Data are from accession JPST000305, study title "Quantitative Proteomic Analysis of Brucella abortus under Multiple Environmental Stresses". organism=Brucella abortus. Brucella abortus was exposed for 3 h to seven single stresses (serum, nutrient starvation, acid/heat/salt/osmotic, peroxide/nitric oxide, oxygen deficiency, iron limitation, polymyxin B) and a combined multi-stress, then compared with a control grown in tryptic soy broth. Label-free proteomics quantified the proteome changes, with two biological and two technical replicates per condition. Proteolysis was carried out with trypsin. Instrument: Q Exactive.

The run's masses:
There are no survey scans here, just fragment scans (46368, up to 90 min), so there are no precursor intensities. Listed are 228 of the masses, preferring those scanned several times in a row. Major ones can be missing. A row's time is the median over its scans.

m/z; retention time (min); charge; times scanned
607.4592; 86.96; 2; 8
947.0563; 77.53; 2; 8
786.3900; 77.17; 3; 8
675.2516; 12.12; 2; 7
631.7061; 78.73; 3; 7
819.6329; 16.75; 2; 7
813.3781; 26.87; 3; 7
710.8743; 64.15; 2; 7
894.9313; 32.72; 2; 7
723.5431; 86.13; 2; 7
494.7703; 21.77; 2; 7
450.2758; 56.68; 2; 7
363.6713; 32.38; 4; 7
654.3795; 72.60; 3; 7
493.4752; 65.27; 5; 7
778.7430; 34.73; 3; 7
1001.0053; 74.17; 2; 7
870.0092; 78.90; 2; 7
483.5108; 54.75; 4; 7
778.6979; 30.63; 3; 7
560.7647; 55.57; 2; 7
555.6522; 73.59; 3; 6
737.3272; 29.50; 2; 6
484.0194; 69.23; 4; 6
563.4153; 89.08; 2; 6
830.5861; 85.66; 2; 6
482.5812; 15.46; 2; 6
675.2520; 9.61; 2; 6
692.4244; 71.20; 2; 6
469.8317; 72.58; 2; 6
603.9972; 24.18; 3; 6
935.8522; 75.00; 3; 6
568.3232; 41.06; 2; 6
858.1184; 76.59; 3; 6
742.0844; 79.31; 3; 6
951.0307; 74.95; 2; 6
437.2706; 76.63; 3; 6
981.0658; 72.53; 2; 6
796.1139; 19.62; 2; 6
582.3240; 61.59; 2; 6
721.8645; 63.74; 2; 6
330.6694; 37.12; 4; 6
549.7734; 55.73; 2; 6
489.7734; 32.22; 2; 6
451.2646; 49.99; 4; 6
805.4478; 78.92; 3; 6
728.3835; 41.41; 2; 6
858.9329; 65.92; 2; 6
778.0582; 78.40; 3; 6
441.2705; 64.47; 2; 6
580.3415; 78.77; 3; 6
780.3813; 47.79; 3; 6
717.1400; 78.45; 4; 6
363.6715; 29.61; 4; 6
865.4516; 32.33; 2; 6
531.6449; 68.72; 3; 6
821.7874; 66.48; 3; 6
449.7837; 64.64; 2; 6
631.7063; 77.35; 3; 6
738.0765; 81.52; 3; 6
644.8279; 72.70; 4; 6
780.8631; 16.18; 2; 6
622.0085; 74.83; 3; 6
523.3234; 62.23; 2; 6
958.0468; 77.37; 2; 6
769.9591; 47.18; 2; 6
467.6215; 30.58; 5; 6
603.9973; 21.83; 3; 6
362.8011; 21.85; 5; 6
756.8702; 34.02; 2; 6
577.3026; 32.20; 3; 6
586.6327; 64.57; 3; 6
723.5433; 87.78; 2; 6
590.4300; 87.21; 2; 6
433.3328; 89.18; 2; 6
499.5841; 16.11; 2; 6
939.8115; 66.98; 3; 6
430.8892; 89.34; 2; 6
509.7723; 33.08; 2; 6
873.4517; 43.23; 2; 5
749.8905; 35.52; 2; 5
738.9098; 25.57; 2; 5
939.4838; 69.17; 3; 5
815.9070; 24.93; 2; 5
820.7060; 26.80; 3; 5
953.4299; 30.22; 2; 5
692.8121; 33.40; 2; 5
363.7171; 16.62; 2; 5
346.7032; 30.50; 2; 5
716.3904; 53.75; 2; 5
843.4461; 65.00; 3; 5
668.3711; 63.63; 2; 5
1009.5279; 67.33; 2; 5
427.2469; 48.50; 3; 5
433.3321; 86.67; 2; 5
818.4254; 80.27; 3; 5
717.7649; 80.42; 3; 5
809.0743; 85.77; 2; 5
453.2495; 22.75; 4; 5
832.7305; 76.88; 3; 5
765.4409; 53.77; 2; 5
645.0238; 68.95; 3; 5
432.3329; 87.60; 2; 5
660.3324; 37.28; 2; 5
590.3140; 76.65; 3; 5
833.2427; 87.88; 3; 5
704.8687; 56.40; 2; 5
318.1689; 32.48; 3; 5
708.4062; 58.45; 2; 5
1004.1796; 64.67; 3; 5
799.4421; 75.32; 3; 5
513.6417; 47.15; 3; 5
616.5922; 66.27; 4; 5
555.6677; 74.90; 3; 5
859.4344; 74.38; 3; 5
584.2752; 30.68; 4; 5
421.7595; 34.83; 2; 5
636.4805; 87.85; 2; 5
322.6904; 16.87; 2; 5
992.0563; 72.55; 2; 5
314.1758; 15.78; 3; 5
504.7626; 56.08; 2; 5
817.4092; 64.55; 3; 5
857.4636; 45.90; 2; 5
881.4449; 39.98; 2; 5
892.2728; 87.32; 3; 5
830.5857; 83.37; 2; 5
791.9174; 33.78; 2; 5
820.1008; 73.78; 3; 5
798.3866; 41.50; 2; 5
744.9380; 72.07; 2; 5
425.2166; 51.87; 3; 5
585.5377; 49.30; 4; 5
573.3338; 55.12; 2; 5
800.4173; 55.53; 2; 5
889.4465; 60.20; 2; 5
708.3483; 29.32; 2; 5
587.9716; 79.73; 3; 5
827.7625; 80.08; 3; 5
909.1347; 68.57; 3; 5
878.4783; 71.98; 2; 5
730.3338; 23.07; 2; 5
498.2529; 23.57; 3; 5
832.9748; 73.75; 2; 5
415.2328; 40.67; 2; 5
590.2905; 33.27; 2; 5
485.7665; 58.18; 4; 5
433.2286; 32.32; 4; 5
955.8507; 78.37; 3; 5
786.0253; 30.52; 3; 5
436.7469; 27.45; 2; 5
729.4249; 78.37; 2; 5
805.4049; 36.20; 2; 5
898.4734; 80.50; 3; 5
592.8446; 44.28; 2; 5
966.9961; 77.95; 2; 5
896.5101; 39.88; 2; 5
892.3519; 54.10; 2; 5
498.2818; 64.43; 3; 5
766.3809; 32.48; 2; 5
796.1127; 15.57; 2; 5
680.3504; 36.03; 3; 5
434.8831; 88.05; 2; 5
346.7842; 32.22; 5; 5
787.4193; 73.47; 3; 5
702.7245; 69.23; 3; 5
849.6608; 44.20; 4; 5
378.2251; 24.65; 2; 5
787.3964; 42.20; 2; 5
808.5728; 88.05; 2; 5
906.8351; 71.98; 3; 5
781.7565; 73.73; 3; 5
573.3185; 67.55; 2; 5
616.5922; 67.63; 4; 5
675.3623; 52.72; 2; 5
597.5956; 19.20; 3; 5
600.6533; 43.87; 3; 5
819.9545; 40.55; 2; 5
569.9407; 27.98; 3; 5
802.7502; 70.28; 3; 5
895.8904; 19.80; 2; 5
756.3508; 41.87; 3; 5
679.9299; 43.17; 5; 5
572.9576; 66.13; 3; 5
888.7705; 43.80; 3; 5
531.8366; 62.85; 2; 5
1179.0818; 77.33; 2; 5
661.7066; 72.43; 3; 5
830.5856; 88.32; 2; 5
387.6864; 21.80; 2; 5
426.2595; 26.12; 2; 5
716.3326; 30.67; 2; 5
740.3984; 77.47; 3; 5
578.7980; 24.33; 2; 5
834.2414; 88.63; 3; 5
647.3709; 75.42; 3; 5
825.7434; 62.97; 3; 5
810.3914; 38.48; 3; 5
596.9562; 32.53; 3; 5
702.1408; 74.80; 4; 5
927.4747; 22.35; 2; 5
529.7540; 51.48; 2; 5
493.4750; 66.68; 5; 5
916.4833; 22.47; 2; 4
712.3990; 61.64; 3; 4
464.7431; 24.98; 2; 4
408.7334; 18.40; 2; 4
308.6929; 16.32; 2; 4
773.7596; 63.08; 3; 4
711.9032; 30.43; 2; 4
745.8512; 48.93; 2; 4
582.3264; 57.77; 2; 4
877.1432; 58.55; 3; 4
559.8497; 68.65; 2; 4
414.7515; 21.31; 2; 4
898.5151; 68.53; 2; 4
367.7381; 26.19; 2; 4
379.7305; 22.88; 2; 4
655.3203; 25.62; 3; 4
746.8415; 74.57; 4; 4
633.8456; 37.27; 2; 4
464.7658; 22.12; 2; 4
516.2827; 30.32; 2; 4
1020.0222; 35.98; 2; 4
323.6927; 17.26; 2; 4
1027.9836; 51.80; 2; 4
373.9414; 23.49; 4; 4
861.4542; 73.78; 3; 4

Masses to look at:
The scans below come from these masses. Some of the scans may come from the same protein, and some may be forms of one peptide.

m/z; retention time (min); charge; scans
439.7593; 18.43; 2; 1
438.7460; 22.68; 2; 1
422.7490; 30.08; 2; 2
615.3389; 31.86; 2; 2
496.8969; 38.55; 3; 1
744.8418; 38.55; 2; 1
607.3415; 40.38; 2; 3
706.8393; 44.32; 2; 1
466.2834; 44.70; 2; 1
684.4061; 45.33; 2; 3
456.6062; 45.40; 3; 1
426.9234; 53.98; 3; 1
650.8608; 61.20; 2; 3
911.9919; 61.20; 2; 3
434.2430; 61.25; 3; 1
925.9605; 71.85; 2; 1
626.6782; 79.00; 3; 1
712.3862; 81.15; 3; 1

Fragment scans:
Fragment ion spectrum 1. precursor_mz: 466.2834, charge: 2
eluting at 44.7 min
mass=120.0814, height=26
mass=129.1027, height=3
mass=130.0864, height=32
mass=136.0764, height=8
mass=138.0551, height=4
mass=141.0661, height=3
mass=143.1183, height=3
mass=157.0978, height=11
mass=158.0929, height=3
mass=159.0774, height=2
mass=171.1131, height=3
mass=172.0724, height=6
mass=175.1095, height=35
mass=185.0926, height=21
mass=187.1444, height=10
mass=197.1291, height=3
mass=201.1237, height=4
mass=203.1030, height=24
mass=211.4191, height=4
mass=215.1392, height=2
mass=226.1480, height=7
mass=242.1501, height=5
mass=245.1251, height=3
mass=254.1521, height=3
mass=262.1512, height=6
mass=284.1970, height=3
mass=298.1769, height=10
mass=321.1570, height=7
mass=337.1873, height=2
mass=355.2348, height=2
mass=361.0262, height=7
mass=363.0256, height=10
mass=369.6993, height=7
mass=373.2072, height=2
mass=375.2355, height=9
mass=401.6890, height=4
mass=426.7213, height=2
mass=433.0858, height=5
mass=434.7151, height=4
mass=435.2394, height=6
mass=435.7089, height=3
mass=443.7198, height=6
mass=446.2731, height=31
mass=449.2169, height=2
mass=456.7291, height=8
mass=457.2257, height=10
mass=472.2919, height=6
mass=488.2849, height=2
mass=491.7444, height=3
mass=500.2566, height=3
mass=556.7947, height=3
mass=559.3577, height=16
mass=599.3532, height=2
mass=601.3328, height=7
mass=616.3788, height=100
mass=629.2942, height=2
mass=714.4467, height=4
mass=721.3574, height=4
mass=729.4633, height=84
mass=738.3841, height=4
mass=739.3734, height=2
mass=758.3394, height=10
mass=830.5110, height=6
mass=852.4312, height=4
Interpretation: TTLGLALSR
Chance of being right: 0.99
Source protein: ABC transporter, ATP-binding protein (BruAb1_0006, Q57G05)
Interpreted peaks: 143.1183: internal LG-CO | 158.0929: y1-NH3 | 171.1131: internal LG | 175.1095: a2 | 185.0926: b2-H2O | 187.1444: internal TL-CO | 197.1291: internal TL-H2O | 201.1237: internal LS | 203.1030: b2 | 215.1392: internal TL | 242.1501: internal GLA | 245.1251: y2-NH3 | 262.1512: y2 | 284.1970: internal LGL | 298.1769: b3-H2O | 355.2348: internal LGLA | 373.2072: b4 | 375.2355: y3 | 446.2731: y4 | 559.3577: y5 | 599.3532: y6-NH3 | 616.3788: y6 | 729.4633: y7 | 830.5110: y8

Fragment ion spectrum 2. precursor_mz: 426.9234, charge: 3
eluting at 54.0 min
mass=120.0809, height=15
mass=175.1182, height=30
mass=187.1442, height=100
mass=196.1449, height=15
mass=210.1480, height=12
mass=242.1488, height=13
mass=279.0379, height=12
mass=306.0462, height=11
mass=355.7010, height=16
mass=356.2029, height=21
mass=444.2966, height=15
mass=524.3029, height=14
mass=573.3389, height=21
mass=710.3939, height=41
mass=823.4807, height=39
Interpretation: TLQLLHEVGIR
Chance of being right: 0.99
Source protein: ABC transporter, ATP-binding protein (BruAb1_0006, Q57G05)
Interpreted peaks: 175.1182: y1 | 187.1442: a2 | 242.1488: internal LQ | 355.7010: y6^2 | 444.2966: y4 | 524.3029: y9-NH3^2 | 573.3389: y5 | 710.3939: y6 | 823.4807: y7

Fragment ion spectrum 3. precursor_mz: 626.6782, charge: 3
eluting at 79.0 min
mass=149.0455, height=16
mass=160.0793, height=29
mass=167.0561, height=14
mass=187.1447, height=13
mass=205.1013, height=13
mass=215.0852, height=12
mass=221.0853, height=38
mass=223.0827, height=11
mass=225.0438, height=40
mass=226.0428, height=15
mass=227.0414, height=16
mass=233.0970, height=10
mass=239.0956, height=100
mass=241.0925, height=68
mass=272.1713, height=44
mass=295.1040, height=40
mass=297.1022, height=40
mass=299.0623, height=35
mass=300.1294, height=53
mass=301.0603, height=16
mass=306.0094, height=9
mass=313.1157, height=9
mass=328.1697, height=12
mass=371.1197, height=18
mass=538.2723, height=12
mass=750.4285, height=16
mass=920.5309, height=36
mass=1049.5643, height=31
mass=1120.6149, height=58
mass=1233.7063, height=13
Interpretation: MTIADIIAEGLLVHEPR
Chance of being right: 0.99
Source protein: ABC transporter, ATP-binding protein (BruAb1_0006, Q57G05)
Interpreted peaks: 205.1013: a2 | 215.0852: b2-H2O | 233.0970: b2 | 272.1713: y2 | 328.1697: b3-H2O | 538.2723: y4 | 750.4285: y6 | 920.5309: y8 | 1049.5643: y9 | 1120.6149: y10 | 1233.7063: y11

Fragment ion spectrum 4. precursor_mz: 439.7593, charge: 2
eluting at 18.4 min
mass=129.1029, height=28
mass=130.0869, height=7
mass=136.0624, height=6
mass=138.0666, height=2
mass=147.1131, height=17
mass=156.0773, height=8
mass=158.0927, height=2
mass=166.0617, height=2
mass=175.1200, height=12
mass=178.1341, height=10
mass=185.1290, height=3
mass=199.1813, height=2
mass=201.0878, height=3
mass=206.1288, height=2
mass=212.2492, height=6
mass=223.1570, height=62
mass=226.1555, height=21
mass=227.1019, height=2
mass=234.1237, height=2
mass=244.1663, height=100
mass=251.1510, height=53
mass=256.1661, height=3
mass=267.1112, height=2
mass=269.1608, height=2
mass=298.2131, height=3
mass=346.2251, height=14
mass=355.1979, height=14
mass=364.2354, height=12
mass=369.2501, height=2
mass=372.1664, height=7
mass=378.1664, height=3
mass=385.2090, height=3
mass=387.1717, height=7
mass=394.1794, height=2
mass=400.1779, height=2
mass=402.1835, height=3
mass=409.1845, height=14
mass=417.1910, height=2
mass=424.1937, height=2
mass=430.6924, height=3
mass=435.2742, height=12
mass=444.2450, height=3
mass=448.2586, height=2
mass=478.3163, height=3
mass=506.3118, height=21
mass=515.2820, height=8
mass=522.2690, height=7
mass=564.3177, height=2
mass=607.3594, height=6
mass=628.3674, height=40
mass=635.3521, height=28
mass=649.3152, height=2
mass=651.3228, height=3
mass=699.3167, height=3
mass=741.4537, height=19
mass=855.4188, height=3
Interpretation: HLLAAEPK
Chance of being right: 0.99
Source protein: ABC transporter, ATP-binding protein (BruAb1_0006, Q57G05)
Interpreted peaks: 129.1029: y1-H2O | 130.0869: y1-NH3 | 147.1131: y1 | 185.1290: internal LA | 201.0878: internal AE | 223.1570: a2 | 226.1555: y2-H2O | 227.1019: internal EP | 244.1663: y2 | 251.1510: b2 | 256.1661: internal LAA | 298.2131: internal LLA | 346.2251: b3-H2O | 355.1979: y3-H2O | 364.2354: b3 | 369.2501: internal LLAA | 385.2090: internal LAAE | 435.2742: b4 | 444.2450: y4 | 478.3163: a5 | 506.3118: b5 | 515.2820: y5 | 607.3594: a6 | 628.3674: y6 | 635.3521: b6 | 741.4537: y7

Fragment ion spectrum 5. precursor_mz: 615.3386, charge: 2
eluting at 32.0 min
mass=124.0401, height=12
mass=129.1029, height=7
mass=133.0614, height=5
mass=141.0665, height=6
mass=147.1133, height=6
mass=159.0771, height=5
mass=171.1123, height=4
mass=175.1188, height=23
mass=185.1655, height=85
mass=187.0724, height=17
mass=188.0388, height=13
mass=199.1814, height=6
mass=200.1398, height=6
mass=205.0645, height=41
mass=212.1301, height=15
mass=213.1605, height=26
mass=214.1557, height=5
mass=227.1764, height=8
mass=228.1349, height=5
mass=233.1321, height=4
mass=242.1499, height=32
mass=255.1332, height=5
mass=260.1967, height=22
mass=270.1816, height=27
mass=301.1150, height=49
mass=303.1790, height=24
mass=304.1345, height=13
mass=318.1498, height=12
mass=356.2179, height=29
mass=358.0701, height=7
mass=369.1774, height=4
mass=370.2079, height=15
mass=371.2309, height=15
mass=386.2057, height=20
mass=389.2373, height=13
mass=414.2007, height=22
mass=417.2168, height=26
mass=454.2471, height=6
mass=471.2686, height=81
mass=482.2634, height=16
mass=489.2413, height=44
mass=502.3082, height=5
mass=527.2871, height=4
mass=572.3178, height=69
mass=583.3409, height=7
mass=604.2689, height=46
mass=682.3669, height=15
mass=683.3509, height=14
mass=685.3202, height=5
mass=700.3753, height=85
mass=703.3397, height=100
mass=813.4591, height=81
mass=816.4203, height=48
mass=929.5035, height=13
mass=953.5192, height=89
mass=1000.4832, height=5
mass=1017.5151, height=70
Interpretation: LVGM[Oxidation]IQTPAQR
Chance of being right: 0.99
Source protein: Large ribosomal subunit protein uL10 (rplJ, Q2YM13)
Interpreted peaks: 175.1188: y1 | 185.1655: a2 | 205.0645: internal GM[Oxidation] | 213.1605: b2 | 214.1557: internal IQ-CO | 242.1499: internal IQ | 270.1816: b3 | 303.1790: y2 | 304.1345: internal VGM[Oxidation] | 318.1498: internal GM[Oxidation]I | 417.2168: b4 | 454.2471: y4-NH3 | 471.2686: y4 | 572.3178: y5 | 583.3409: prec-CH4SO^2 | 682.3669: y6-H2O | 683.3509: y6-NH3 | 700.3753: y6 | 813.4591: y7 | 953.5192: y9-CH4SO | 1000.4832: y9-NH3 | 1017.5151: y9

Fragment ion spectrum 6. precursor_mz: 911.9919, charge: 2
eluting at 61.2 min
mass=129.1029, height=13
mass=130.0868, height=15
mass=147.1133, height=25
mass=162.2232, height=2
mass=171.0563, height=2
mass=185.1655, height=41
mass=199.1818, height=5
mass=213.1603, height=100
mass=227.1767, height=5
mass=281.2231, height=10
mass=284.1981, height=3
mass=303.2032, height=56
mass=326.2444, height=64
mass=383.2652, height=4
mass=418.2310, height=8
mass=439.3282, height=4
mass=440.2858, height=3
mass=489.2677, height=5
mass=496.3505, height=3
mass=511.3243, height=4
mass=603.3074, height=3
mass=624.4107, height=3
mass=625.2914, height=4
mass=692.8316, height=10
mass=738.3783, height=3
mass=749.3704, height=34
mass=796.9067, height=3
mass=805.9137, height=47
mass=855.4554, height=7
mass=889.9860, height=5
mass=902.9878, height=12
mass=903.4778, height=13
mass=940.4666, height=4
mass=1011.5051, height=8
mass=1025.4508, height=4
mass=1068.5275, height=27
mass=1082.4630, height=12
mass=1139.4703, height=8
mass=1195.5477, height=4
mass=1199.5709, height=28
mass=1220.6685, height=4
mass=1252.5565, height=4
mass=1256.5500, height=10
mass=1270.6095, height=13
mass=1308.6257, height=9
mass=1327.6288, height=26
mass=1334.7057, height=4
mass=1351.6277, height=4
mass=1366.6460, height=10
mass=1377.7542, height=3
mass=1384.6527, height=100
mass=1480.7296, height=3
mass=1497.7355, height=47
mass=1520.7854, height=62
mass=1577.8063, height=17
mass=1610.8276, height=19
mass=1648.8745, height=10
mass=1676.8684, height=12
Interpretation: unidentified

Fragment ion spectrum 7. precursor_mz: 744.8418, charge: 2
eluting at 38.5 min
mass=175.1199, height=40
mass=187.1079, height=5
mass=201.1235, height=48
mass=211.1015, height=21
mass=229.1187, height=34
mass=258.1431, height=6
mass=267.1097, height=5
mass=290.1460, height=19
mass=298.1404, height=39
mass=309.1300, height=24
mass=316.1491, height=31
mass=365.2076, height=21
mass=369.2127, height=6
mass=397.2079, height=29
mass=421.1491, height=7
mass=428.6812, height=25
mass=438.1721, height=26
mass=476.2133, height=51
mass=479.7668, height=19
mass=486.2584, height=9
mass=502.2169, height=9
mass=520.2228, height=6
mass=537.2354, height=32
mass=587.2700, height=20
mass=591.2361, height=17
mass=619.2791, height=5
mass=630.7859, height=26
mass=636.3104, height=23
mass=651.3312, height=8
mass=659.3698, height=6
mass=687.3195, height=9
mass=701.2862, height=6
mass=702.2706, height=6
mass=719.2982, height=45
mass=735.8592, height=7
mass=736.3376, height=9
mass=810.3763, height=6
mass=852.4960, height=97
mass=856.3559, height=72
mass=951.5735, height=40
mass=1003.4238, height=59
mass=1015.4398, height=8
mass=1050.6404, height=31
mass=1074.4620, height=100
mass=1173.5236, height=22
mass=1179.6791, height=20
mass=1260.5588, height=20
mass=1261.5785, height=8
Interpretation: DLSVAFHQDGEDR
Chance of being right: 0.99
Source protein: ABC transporter, ATP-binding protein (BruAb1_0006, Q57G05)
Interpreted peaks: 175.1199: y1 | 187.1079: internal SV | 201.1235: a2 | 229.1187: b2 | 258.1431: internal SVA | 290.1460: y2 | 298.1404: b3-H2O | 316.1491: b3 | 397.2079: b4-H2O | 428.6812: y7^2 | 438.1721: internal HQDG | 476.2133: y4 | 486.2584: b5 | 502.2169: y8^2 | 587.2700: y10^2 | 591.2361: y5 | 630.7859: y11^2 | 687.3195: y12^2 | 701.2862: y6-H2O | 702.2706: y6-NH3 | 719.2982: y6 | 856.3559: y7 | 1003.4238: y8 | 1074.4620: y9 | 1173.5236: y10 | 1260.5588: y11

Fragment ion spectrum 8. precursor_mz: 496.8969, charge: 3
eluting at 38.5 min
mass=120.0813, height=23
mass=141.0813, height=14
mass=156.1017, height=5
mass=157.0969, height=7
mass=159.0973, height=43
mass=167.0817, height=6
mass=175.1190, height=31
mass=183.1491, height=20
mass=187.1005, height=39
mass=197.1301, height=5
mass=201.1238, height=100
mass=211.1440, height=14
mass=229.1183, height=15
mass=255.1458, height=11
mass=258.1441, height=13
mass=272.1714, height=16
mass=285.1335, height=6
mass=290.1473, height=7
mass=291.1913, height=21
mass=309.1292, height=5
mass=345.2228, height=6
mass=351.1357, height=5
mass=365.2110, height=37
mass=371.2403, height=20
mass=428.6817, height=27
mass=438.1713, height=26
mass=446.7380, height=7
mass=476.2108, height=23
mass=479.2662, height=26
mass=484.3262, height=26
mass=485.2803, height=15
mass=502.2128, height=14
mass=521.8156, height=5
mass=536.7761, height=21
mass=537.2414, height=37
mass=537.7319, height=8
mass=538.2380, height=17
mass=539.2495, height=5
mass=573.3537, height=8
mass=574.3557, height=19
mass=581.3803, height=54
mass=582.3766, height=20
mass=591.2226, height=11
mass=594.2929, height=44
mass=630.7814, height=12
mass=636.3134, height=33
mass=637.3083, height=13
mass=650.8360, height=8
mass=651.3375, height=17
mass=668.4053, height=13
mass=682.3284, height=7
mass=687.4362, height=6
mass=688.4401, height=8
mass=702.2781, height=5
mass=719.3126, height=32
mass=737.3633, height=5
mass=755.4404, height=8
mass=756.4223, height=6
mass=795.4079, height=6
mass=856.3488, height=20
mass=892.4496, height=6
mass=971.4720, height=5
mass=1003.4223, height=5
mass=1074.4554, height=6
The same neutral mass as scan 7, in a different charge state and at about the same time. The peaks in common include scan 7's y2, y4, y7, y7^2, y8, y8^2, y9 and y11^2.
Interpretation: DLSVAFHQDGEDR
Chance of being right: 0.99
Source protein: ABC transporter, ATP-binding protein (BruAb1_0006, Q57G05)
Interpreted peaks: 120.0813: Imm-F | 175.1190: y1 | 201.1238: a2 | 229.1183: b2 | 258.1441: internal SVA | 290.1473: y2 | 428.6817: y7^2 | 438.1713: internal HQDG | 476.2108: y4 | 502.2128: y8^2 | 537.7319: y9^2 | 630.7814: y11^2 | 702.2781: y6-NH3 | 856.3488: y7 | 1003.4223: y8 | 1074.4554: y9

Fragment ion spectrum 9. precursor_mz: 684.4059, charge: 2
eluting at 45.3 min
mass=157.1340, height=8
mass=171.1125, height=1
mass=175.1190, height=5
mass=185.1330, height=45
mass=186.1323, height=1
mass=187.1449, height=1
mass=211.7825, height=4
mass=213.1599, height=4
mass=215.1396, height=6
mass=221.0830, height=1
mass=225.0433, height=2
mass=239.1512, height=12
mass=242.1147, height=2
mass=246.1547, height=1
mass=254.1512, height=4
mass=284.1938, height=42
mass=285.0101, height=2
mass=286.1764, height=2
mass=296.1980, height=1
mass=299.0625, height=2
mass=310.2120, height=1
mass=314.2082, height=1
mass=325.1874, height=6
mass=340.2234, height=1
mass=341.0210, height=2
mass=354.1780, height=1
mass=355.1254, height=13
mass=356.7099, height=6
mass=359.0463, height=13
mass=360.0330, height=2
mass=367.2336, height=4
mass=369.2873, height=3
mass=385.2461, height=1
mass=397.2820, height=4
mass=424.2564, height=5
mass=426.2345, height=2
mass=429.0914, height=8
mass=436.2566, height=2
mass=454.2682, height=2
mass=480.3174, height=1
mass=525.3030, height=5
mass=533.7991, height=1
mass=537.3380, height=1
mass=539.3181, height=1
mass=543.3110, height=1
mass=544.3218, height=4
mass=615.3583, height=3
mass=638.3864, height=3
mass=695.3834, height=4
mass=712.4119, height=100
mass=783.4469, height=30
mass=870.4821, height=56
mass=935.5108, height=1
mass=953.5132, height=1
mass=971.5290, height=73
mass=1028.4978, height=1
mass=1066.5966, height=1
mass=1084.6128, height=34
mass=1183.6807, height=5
Interpretation: LAVLTSAPAGQIAR
Chance of being right: 0.99
Source protein: Large ribosomal subunit protein uL10 (rplJ, Q2YM13)
Interpreted peaks: 157.1340: a2 | 171.1125: internal AV | 175.1190: y1 | 187.1449: internal LT-CO | 213.1599: internal VL | 215.1396: internal LT | 246.1547: y2 | 284.1938: b3 | 296.1980: internal VLT-H2O | 314.2082: internal VLT | 354.1780: internal PAGQ | 356.7099: y7^2 | 369.2873: a4 | 385.2461: internal AVLT | 397.2820: b4 | 480.3174: b5-H2O | 533.7991: y11-H2O^2 | 544.3218: y5 | 615.3583: y6 | 638.3864: b7-H2O | 695.3834: y7-NH3 | 712.4119: y7 | 783.4469: y8 | 870.4821: y9 | 953.5132: y10-H2O | 971.5290: y10 | 1066.5966: y11-H2O | 1084.6128: y11 | 1183.6807: y12

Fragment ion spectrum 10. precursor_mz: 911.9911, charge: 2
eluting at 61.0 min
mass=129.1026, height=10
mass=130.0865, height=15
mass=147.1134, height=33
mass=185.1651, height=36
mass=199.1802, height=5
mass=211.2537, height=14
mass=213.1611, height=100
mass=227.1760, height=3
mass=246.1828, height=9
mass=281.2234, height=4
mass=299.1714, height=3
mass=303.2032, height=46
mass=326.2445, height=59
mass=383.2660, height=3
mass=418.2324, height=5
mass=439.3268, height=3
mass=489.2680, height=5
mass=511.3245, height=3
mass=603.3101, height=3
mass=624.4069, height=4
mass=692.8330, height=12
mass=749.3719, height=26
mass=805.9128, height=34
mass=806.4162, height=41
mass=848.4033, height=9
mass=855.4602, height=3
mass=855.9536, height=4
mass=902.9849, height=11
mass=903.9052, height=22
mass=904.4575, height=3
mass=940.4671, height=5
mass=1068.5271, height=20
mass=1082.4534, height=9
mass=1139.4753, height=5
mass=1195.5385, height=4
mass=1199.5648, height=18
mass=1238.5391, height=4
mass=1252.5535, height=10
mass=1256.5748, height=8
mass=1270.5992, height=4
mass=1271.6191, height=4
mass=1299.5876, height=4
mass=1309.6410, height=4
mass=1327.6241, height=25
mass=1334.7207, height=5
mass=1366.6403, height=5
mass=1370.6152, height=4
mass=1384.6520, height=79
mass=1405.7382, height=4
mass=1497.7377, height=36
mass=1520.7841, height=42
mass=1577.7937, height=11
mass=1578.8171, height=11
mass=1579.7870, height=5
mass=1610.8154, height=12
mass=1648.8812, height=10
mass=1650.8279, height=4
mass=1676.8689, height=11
Interpretation: not identified

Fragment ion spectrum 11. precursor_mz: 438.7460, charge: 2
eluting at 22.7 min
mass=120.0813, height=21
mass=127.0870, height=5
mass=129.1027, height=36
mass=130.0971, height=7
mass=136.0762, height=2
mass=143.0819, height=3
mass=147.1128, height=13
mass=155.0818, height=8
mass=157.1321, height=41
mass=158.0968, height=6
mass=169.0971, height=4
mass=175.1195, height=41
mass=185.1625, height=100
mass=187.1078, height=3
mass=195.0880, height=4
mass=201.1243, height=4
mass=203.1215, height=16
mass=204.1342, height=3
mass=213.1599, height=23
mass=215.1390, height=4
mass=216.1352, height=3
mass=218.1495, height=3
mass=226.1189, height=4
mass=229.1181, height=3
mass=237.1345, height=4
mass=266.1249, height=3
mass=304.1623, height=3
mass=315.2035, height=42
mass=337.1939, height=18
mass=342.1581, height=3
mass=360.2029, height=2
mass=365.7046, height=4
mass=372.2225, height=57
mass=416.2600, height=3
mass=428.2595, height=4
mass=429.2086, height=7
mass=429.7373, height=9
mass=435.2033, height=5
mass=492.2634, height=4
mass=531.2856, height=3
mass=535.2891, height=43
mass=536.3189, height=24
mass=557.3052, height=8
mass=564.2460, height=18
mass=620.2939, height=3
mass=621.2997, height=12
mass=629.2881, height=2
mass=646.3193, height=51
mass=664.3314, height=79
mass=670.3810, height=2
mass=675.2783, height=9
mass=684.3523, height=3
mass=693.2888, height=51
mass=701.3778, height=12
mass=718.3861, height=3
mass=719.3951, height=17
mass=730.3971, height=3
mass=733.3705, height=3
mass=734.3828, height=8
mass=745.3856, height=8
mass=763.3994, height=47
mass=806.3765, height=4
Interpretation: IVEYGPAK
Chance of being right: 0.99
Source protein: ABC transporter, ATP-binding protein (BruAb1_0006, Q57G05)
Interpreted peaks: 127.0870: internal GP-CO | 129.1027: y1-H2O | 136.0762: Imm-Y | 147.1128: y1 | 155.0818: internal GP | 169.0971: internal PA | 185.1625: a2 | 201.1243: y2-NH3 | 213.1599: b2 | 218.1495: y2 | 226.1189: internal GPA | 229.1181: internal VE | 315.2035: y3 | 372.2225: y4 | 429.7373: prec-H2O^2 | 535.2891: y5 | 646.3193: y6-H2O | 664.3314: y6 | 745.3856: y7-H2O | 763.3994: y7
Probable second peptide in the scan: ALEEMER (2+), giving 175.1195: y1 | 304.1623: y2 | 435.2033: y3 | 564.2460: y4 | 693.2888: y5 | 806.3765: y6

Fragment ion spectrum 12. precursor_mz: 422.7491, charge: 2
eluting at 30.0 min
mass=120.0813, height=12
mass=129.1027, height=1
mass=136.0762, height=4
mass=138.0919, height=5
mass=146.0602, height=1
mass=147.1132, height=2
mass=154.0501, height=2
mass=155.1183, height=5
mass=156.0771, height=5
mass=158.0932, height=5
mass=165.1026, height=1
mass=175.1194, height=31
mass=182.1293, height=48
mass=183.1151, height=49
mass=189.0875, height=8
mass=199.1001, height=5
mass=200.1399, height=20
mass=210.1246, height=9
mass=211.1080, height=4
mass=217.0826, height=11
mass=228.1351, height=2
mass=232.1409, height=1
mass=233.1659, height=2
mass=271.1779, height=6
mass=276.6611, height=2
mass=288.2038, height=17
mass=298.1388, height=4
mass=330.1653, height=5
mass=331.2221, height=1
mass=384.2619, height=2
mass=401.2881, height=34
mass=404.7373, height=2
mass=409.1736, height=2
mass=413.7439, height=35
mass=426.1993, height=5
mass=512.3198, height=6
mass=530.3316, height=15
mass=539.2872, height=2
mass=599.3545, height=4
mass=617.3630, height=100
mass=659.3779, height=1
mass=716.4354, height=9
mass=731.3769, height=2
Interpretation: QVSEILR
Chance of being right: 0.99
Source protein: ABC transporter, ATP-binding protein (BruAb1_0006, Q57G05)
Interpreted peaks: 158.0932: y1-NH3 | 175.1194: y1 | 189.0875: internal SE-CO | 200.1399: a2 | 210.1246: b2-H2O | 211.1080: b2-NH3 | 217.0826: internal SE | 228.1351: b2 | 271.1779: y2-NH3 | 288.2038: y2 | 298.1388: b3-NH3 | 330.1653: internal SEI | 384.2619: y3-NH3 | 401.2881: y3 | 413.7439: prec-H2O^2 | 426.1993: b4-H2O | 512.3198: y4-H2O | 530.3316: y4 | 539.2872: b5-H2O | 599.3545: y5-H2O | 617.3630: y5 | 716.4354: y6

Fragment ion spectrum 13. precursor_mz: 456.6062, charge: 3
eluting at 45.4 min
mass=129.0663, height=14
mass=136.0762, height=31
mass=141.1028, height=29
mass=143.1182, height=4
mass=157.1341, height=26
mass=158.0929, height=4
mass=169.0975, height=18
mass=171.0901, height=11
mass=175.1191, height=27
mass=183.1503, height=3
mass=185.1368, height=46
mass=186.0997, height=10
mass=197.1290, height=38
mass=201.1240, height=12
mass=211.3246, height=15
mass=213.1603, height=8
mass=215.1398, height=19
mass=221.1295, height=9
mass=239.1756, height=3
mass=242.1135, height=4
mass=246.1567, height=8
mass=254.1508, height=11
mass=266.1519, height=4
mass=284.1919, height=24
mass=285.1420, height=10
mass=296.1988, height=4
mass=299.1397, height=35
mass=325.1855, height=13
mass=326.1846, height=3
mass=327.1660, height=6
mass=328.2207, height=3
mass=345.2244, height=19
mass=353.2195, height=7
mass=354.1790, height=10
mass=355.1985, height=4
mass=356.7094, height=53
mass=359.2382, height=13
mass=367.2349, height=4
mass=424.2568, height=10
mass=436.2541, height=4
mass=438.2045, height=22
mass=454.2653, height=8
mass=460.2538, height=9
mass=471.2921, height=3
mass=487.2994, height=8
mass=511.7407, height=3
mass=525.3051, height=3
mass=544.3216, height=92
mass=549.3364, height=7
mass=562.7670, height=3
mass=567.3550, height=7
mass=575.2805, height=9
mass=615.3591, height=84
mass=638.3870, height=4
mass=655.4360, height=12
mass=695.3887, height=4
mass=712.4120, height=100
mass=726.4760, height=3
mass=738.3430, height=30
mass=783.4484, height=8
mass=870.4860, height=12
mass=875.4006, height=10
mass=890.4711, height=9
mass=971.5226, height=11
The same neutral mass as scan 9, at another charge and at about the same time. Recurring here: scan 9's y2, y5, y6, y7, y7^2, y8, y9 and y10.
Interpretation: LAVLTSAPAGQIAR
Chance of being right: 0.99
Source protein: Large ribosomal subunit protein uL10 (rplJ, Q2YM13)
Interpreted peaks: 129.0663: internal AG | 141.1028: internal AP-CO | 157.1341: a2 | 158.0929: y1-NH3 | 169.0975: internal AP | 175.1191: y1 | 197.1290: internal LT-H2O | 213.1603: internal VL | 215.1398: internal LT | 246.1567: y2 | 327.1660: internal SAPA | 354.1790: internal PAGQ | 356.7094: y7^2 | 359.2382: y3 | 487.2994: y4 | 544.3216: y5 | 567.3550: b6-H2O | 615.3591: y6 | 638.3870: b7-H2O | 695.3887: y7-NH3 | 712.4120: y7 | 783.4484: y8 | 870.4860: y9 | 971.5226: y10

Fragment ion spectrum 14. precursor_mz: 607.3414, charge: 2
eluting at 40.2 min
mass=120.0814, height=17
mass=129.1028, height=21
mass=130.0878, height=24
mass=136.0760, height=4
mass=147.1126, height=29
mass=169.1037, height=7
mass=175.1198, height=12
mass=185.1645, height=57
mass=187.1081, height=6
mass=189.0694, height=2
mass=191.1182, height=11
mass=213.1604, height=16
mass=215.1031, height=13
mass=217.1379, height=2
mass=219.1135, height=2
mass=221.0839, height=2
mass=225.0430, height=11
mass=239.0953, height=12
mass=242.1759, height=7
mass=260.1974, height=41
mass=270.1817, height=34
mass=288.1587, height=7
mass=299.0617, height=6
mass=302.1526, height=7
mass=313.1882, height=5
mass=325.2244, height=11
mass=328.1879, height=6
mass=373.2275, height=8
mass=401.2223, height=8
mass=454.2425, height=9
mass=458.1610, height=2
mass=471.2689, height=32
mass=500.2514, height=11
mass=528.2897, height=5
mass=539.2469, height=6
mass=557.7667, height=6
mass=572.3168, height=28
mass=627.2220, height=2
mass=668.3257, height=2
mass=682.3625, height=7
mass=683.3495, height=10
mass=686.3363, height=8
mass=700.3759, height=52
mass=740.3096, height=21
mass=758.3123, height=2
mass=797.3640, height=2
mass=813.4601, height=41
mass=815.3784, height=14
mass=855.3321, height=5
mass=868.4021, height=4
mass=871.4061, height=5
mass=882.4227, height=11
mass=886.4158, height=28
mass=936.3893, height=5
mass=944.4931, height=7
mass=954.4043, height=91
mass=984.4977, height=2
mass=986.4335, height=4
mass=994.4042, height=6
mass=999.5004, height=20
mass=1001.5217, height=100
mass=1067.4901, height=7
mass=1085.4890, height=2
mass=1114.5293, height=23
Against scan 5, this peptide measures about 15.99 Da lighter. Shared peaks include scan 5's b2, b3, y1, y4, y5, y6 and y7. Shifted by that mass: that scan's b4 to 401.2223, y9 to 1001.5217.
Interpretation: LVGMIQTPAQR
Chance of being right: 0.99
Source protein: Large ribosomal subunit protein uL10 (rplJ, Q2YM13)
Interpreted peaks: 175.1198: y1 | 185.1645: a2 | 189.0694: internal GM | 213.1604: b2 | 270.1817: b3 | 302.1526: internal GMI | 373.2275: a4 | 401.2223: b4 | 454.2425: y4-NH3 | 471.2689: y4 | 572.3168: y5 | 682.3625: y6-H2O | 683.3495: y6-NH3 | 700.3759: y6 | 813.4601: y7 | 944.4931: y8 | 984.4977: y9-NH3 | 1001.5217: y9

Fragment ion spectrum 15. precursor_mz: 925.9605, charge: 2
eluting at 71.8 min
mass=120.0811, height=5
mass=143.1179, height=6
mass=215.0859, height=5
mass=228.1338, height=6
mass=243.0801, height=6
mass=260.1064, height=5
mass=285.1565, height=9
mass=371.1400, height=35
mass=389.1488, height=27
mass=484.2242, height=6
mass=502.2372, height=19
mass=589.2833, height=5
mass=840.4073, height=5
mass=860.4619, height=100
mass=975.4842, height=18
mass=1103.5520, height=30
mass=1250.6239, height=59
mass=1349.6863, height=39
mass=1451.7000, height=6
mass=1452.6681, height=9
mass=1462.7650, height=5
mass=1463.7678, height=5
Interpretation: EMQIVFQDPFGSLSPR
Chance of being right: 0.90
Source protein: ABC transporter, ATP-binding protein (BruAb1_0006, Q57G05)
Interpreted peaks: 120.0811: Imm-F | 243.0801: b2-H2O | 260.1064: internal MQ | 371.1400: b3-H2O | 389.1488: b3 | 484.2242: b4-H2O | 502.2372: b4 | 860.4619: y8 | 975.4842: y9 | 1103.5520: y10 | 1250.6239: y11 | 1349.6863: y12 | 1462.7650: y13 | 1463.7678: y13+i

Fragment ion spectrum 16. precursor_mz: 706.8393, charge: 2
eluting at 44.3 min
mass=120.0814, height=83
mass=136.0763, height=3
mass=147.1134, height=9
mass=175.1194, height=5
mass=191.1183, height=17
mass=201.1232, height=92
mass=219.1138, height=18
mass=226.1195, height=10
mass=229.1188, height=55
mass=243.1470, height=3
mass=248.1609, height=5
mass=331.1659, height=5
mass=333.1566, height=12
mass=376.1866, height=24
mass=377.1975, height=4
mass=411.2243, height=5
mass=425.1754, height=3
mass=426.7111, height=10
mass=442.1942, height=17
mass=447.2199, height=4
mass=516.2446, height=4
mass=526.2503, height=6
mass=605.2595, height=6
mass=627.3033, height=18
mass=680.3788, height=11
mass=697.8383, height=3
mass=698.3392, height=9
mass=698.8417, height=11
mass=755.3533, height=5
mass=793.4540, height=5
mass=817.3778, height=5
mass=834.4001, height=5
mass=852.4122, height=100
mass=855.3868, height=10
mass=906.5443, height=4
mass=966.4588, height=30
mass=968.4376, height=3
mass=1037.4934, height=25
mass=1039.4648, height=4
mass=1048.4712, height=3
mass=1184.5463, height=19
Interpretation: DIFANPQTDYTK
Chance of being right: 0.99
Source protein: ABC transporter, ATP-binding protein (BruAb1_0006, Q57G05)
Interpreted peaks: 120.0814: Imm-F | 136.0763: Imm-Y | 147.1134: y1 | 191.1183: internal FA-CO | 201.1232: a2 | 219.1138: internal FA | 226.1195: internal PQ | 229.1188: b2 | 248.1609: y2 | 333.1566: internal FAN | 376.1866: b3 | 411.2243: y3 | 426.7111: y7^2 | 442.1942: internal PQTD | 447.2199: b4 | 526.2503: y4 | 605.2595: internal PQTDY | 627.3033: y5 | 697.8383: prec-H2O^2 | 755.3533: y6 | 834.4001: y7-H2O | 852.4122: y7 | 966.4588: y8 | 1037.4934: y9 | 1184.5463: y10

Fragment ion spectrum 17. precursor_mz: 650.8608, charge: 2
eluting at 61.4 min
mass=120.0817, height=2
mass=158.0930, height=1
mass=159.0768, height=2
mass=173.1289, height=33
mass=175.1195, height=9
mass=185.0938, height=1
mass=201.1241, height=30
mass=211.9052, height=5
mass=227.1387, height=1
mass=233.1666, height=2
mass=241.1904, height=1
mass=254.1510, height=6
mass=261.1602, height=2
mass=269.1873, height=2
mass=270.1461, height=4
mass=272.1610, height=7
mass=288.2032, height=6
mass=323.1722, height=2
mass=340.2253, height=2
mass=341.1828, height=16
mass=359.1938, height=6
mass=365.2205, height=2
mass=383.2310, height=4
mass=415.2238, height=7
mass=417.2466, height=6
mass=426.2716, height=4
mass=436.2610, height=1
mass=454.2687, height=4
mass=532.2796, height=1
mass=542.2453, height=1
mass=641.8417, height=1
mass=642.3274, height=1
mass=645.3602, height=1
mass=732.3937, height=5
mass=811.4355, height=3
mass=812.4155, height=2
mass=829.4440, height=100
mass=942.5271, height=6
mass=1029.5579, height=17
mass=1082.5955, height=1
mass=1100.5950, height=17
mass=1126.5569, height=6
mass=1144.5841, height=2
Interpretation: SLASLPSLDELR
Chance of being right: 0.99
Source protein: Large ribosomal subunit protein uL10 (rplJ, Q2YM13)
Interpreted peaks: 158.0930: y1-NH3 | 159.0768: internal AS | 173.1289: a2 | 175.1195: y1 | 185.0938: internal PS | 201.1241: b2 | 254.1510: b3-H2O | 272.1610: b3 | 288.2032: y2 | 341.1828: b4-H2O | 359.1938: b4 | 415.2238: y7^2 | 417.2466: y3 | 454.2687: b5-H2O | 532.2796: y4 | 542.2453: internal PSLDE | 645.3602: y5 | 732.3937: y6 | 811.4355: y7-H2O | 812.4155: y7-NH3 | 829.4440: y7 | 942.5271: y8 | 1029.5579: y9 | 1082.5955: y10-H2O | 1100.5950: y10

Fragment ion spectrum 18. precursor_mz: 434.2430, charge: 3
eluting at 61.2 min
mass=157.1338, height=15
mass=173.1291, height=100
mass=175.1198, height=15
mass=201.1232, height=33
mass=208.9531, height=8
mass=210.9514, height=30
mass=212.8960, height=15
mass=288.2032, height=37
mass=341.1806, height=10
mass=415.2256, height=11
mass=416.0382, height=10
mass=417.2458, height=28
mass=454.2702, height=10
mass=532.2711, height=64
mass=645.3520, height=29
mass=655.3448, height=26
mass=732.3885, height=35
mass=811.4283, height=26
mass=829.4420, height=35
The same neutral mass as scan 17, in a different charge state and at about the same time. Shared peaks include that scan's y1, y2, y3, y4, y5, y6, y7 and y7^2.
Interpretation: SLASLPSLDELR
Chance of being right: 0.99
Source protein: Large ribosomal subunit protein uL10 (rplJ, Q2YM13)
Interpreted peaks: 173.1291: a2 | 175.1198: y1 | 201.1232: b2 | 288.2032: y2 | 341.1806: b4-H2O | 415.2256: y7^2 | 417.2458: y3 | 454.2702: b5-H2O | 532.2711: y4 | 645.3520: y5 | 732.3885: y6 | 811.4283: y7-H2O | 829.4420: y7

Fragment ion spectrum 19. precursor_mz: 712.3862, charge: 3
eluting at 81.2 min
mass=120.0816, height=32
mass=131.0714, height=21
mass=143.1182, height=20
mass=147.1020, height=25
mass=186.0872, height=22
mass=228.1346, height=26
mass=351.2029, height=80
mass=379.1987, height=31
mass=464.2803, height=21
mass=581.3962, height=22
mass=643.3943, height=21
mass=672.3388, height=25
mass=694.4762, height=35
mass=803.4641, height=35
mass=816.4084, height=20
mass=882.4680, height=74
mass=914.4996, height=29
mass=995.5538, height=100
Interpretation: unassigned

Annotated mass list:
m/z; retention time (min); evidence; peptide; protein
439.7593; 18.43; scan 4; HLLAAEPK; ABC transporter, ATP-binding protein (Q57G05)
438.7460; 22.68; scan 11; IVEYGPAK; ABC transporter, ATP-binding protein (Q57G05)
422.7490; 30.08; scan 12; QVSEILR; ABC transporter, ATP-binding protein (Q57G05)
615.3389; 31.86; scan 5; LVGM[Oxidation]IQTPAQR; rplJ
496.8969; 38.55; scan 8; DLSVAFHQDGEDR; ABC transporter, ATP-binding protein (Q57G05)
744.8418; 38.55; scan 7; DLSVAFHQDGEDR; ABC transporter, ATP-binding protein (Q57G05)
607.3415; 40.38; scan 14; LVGMIQTPAQR; rplJ
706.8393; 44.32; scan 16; DIFANPQTDYTK; ABC transporter, ATP-binding protein (Q57G05)
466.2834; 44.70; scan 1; TTLGLALSR; ABC transporter, ATP-binding protein (Q57G05)
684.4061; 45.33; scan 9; LAVLTSAPAGQIAR; rplJ
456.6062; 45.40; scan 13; LAVLTSAPAGQIAR; rplJ
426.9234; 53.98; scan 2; TLQLLHEVGIR; ABC transporter, ATP-binding protein (Q57G05)
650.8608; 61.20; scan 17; SLASLPSLDELR; rplJ
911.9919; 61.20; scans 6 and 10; not assigned; -
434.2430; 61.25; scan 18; SLASLPSLDELR; rplJ
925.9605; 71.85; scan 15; EMQIVFQDPFGSLSPR; ABC transporter, ATP-binding protein (Q57G05)
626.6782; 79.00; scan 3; MTIADIIAEGLLVHEPR; ABC transporter, ATP-binding protein (Q57G05)
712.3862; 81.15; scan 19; not assigned; -

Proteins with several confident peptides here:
- Scans 1, 2, 3, 4, 7, 8, 11, 12, 15 and 16: 9 peptides of ABC transporter, ATP-binding protein (BruAb1_0006, Q57G05). These scans cover residues 19-31, 123-129, 143-153, 264-271, 335-343, 372-404 and 513-532 of its 550 residues.
- Scans 5, 9, 13, 14, 17 and 18: 3 peptides of Large ribosomal subunit protein uL10 (rplJ, Q2YM13). These scans cover residues 122-133 and 136-160 of its 172 residues.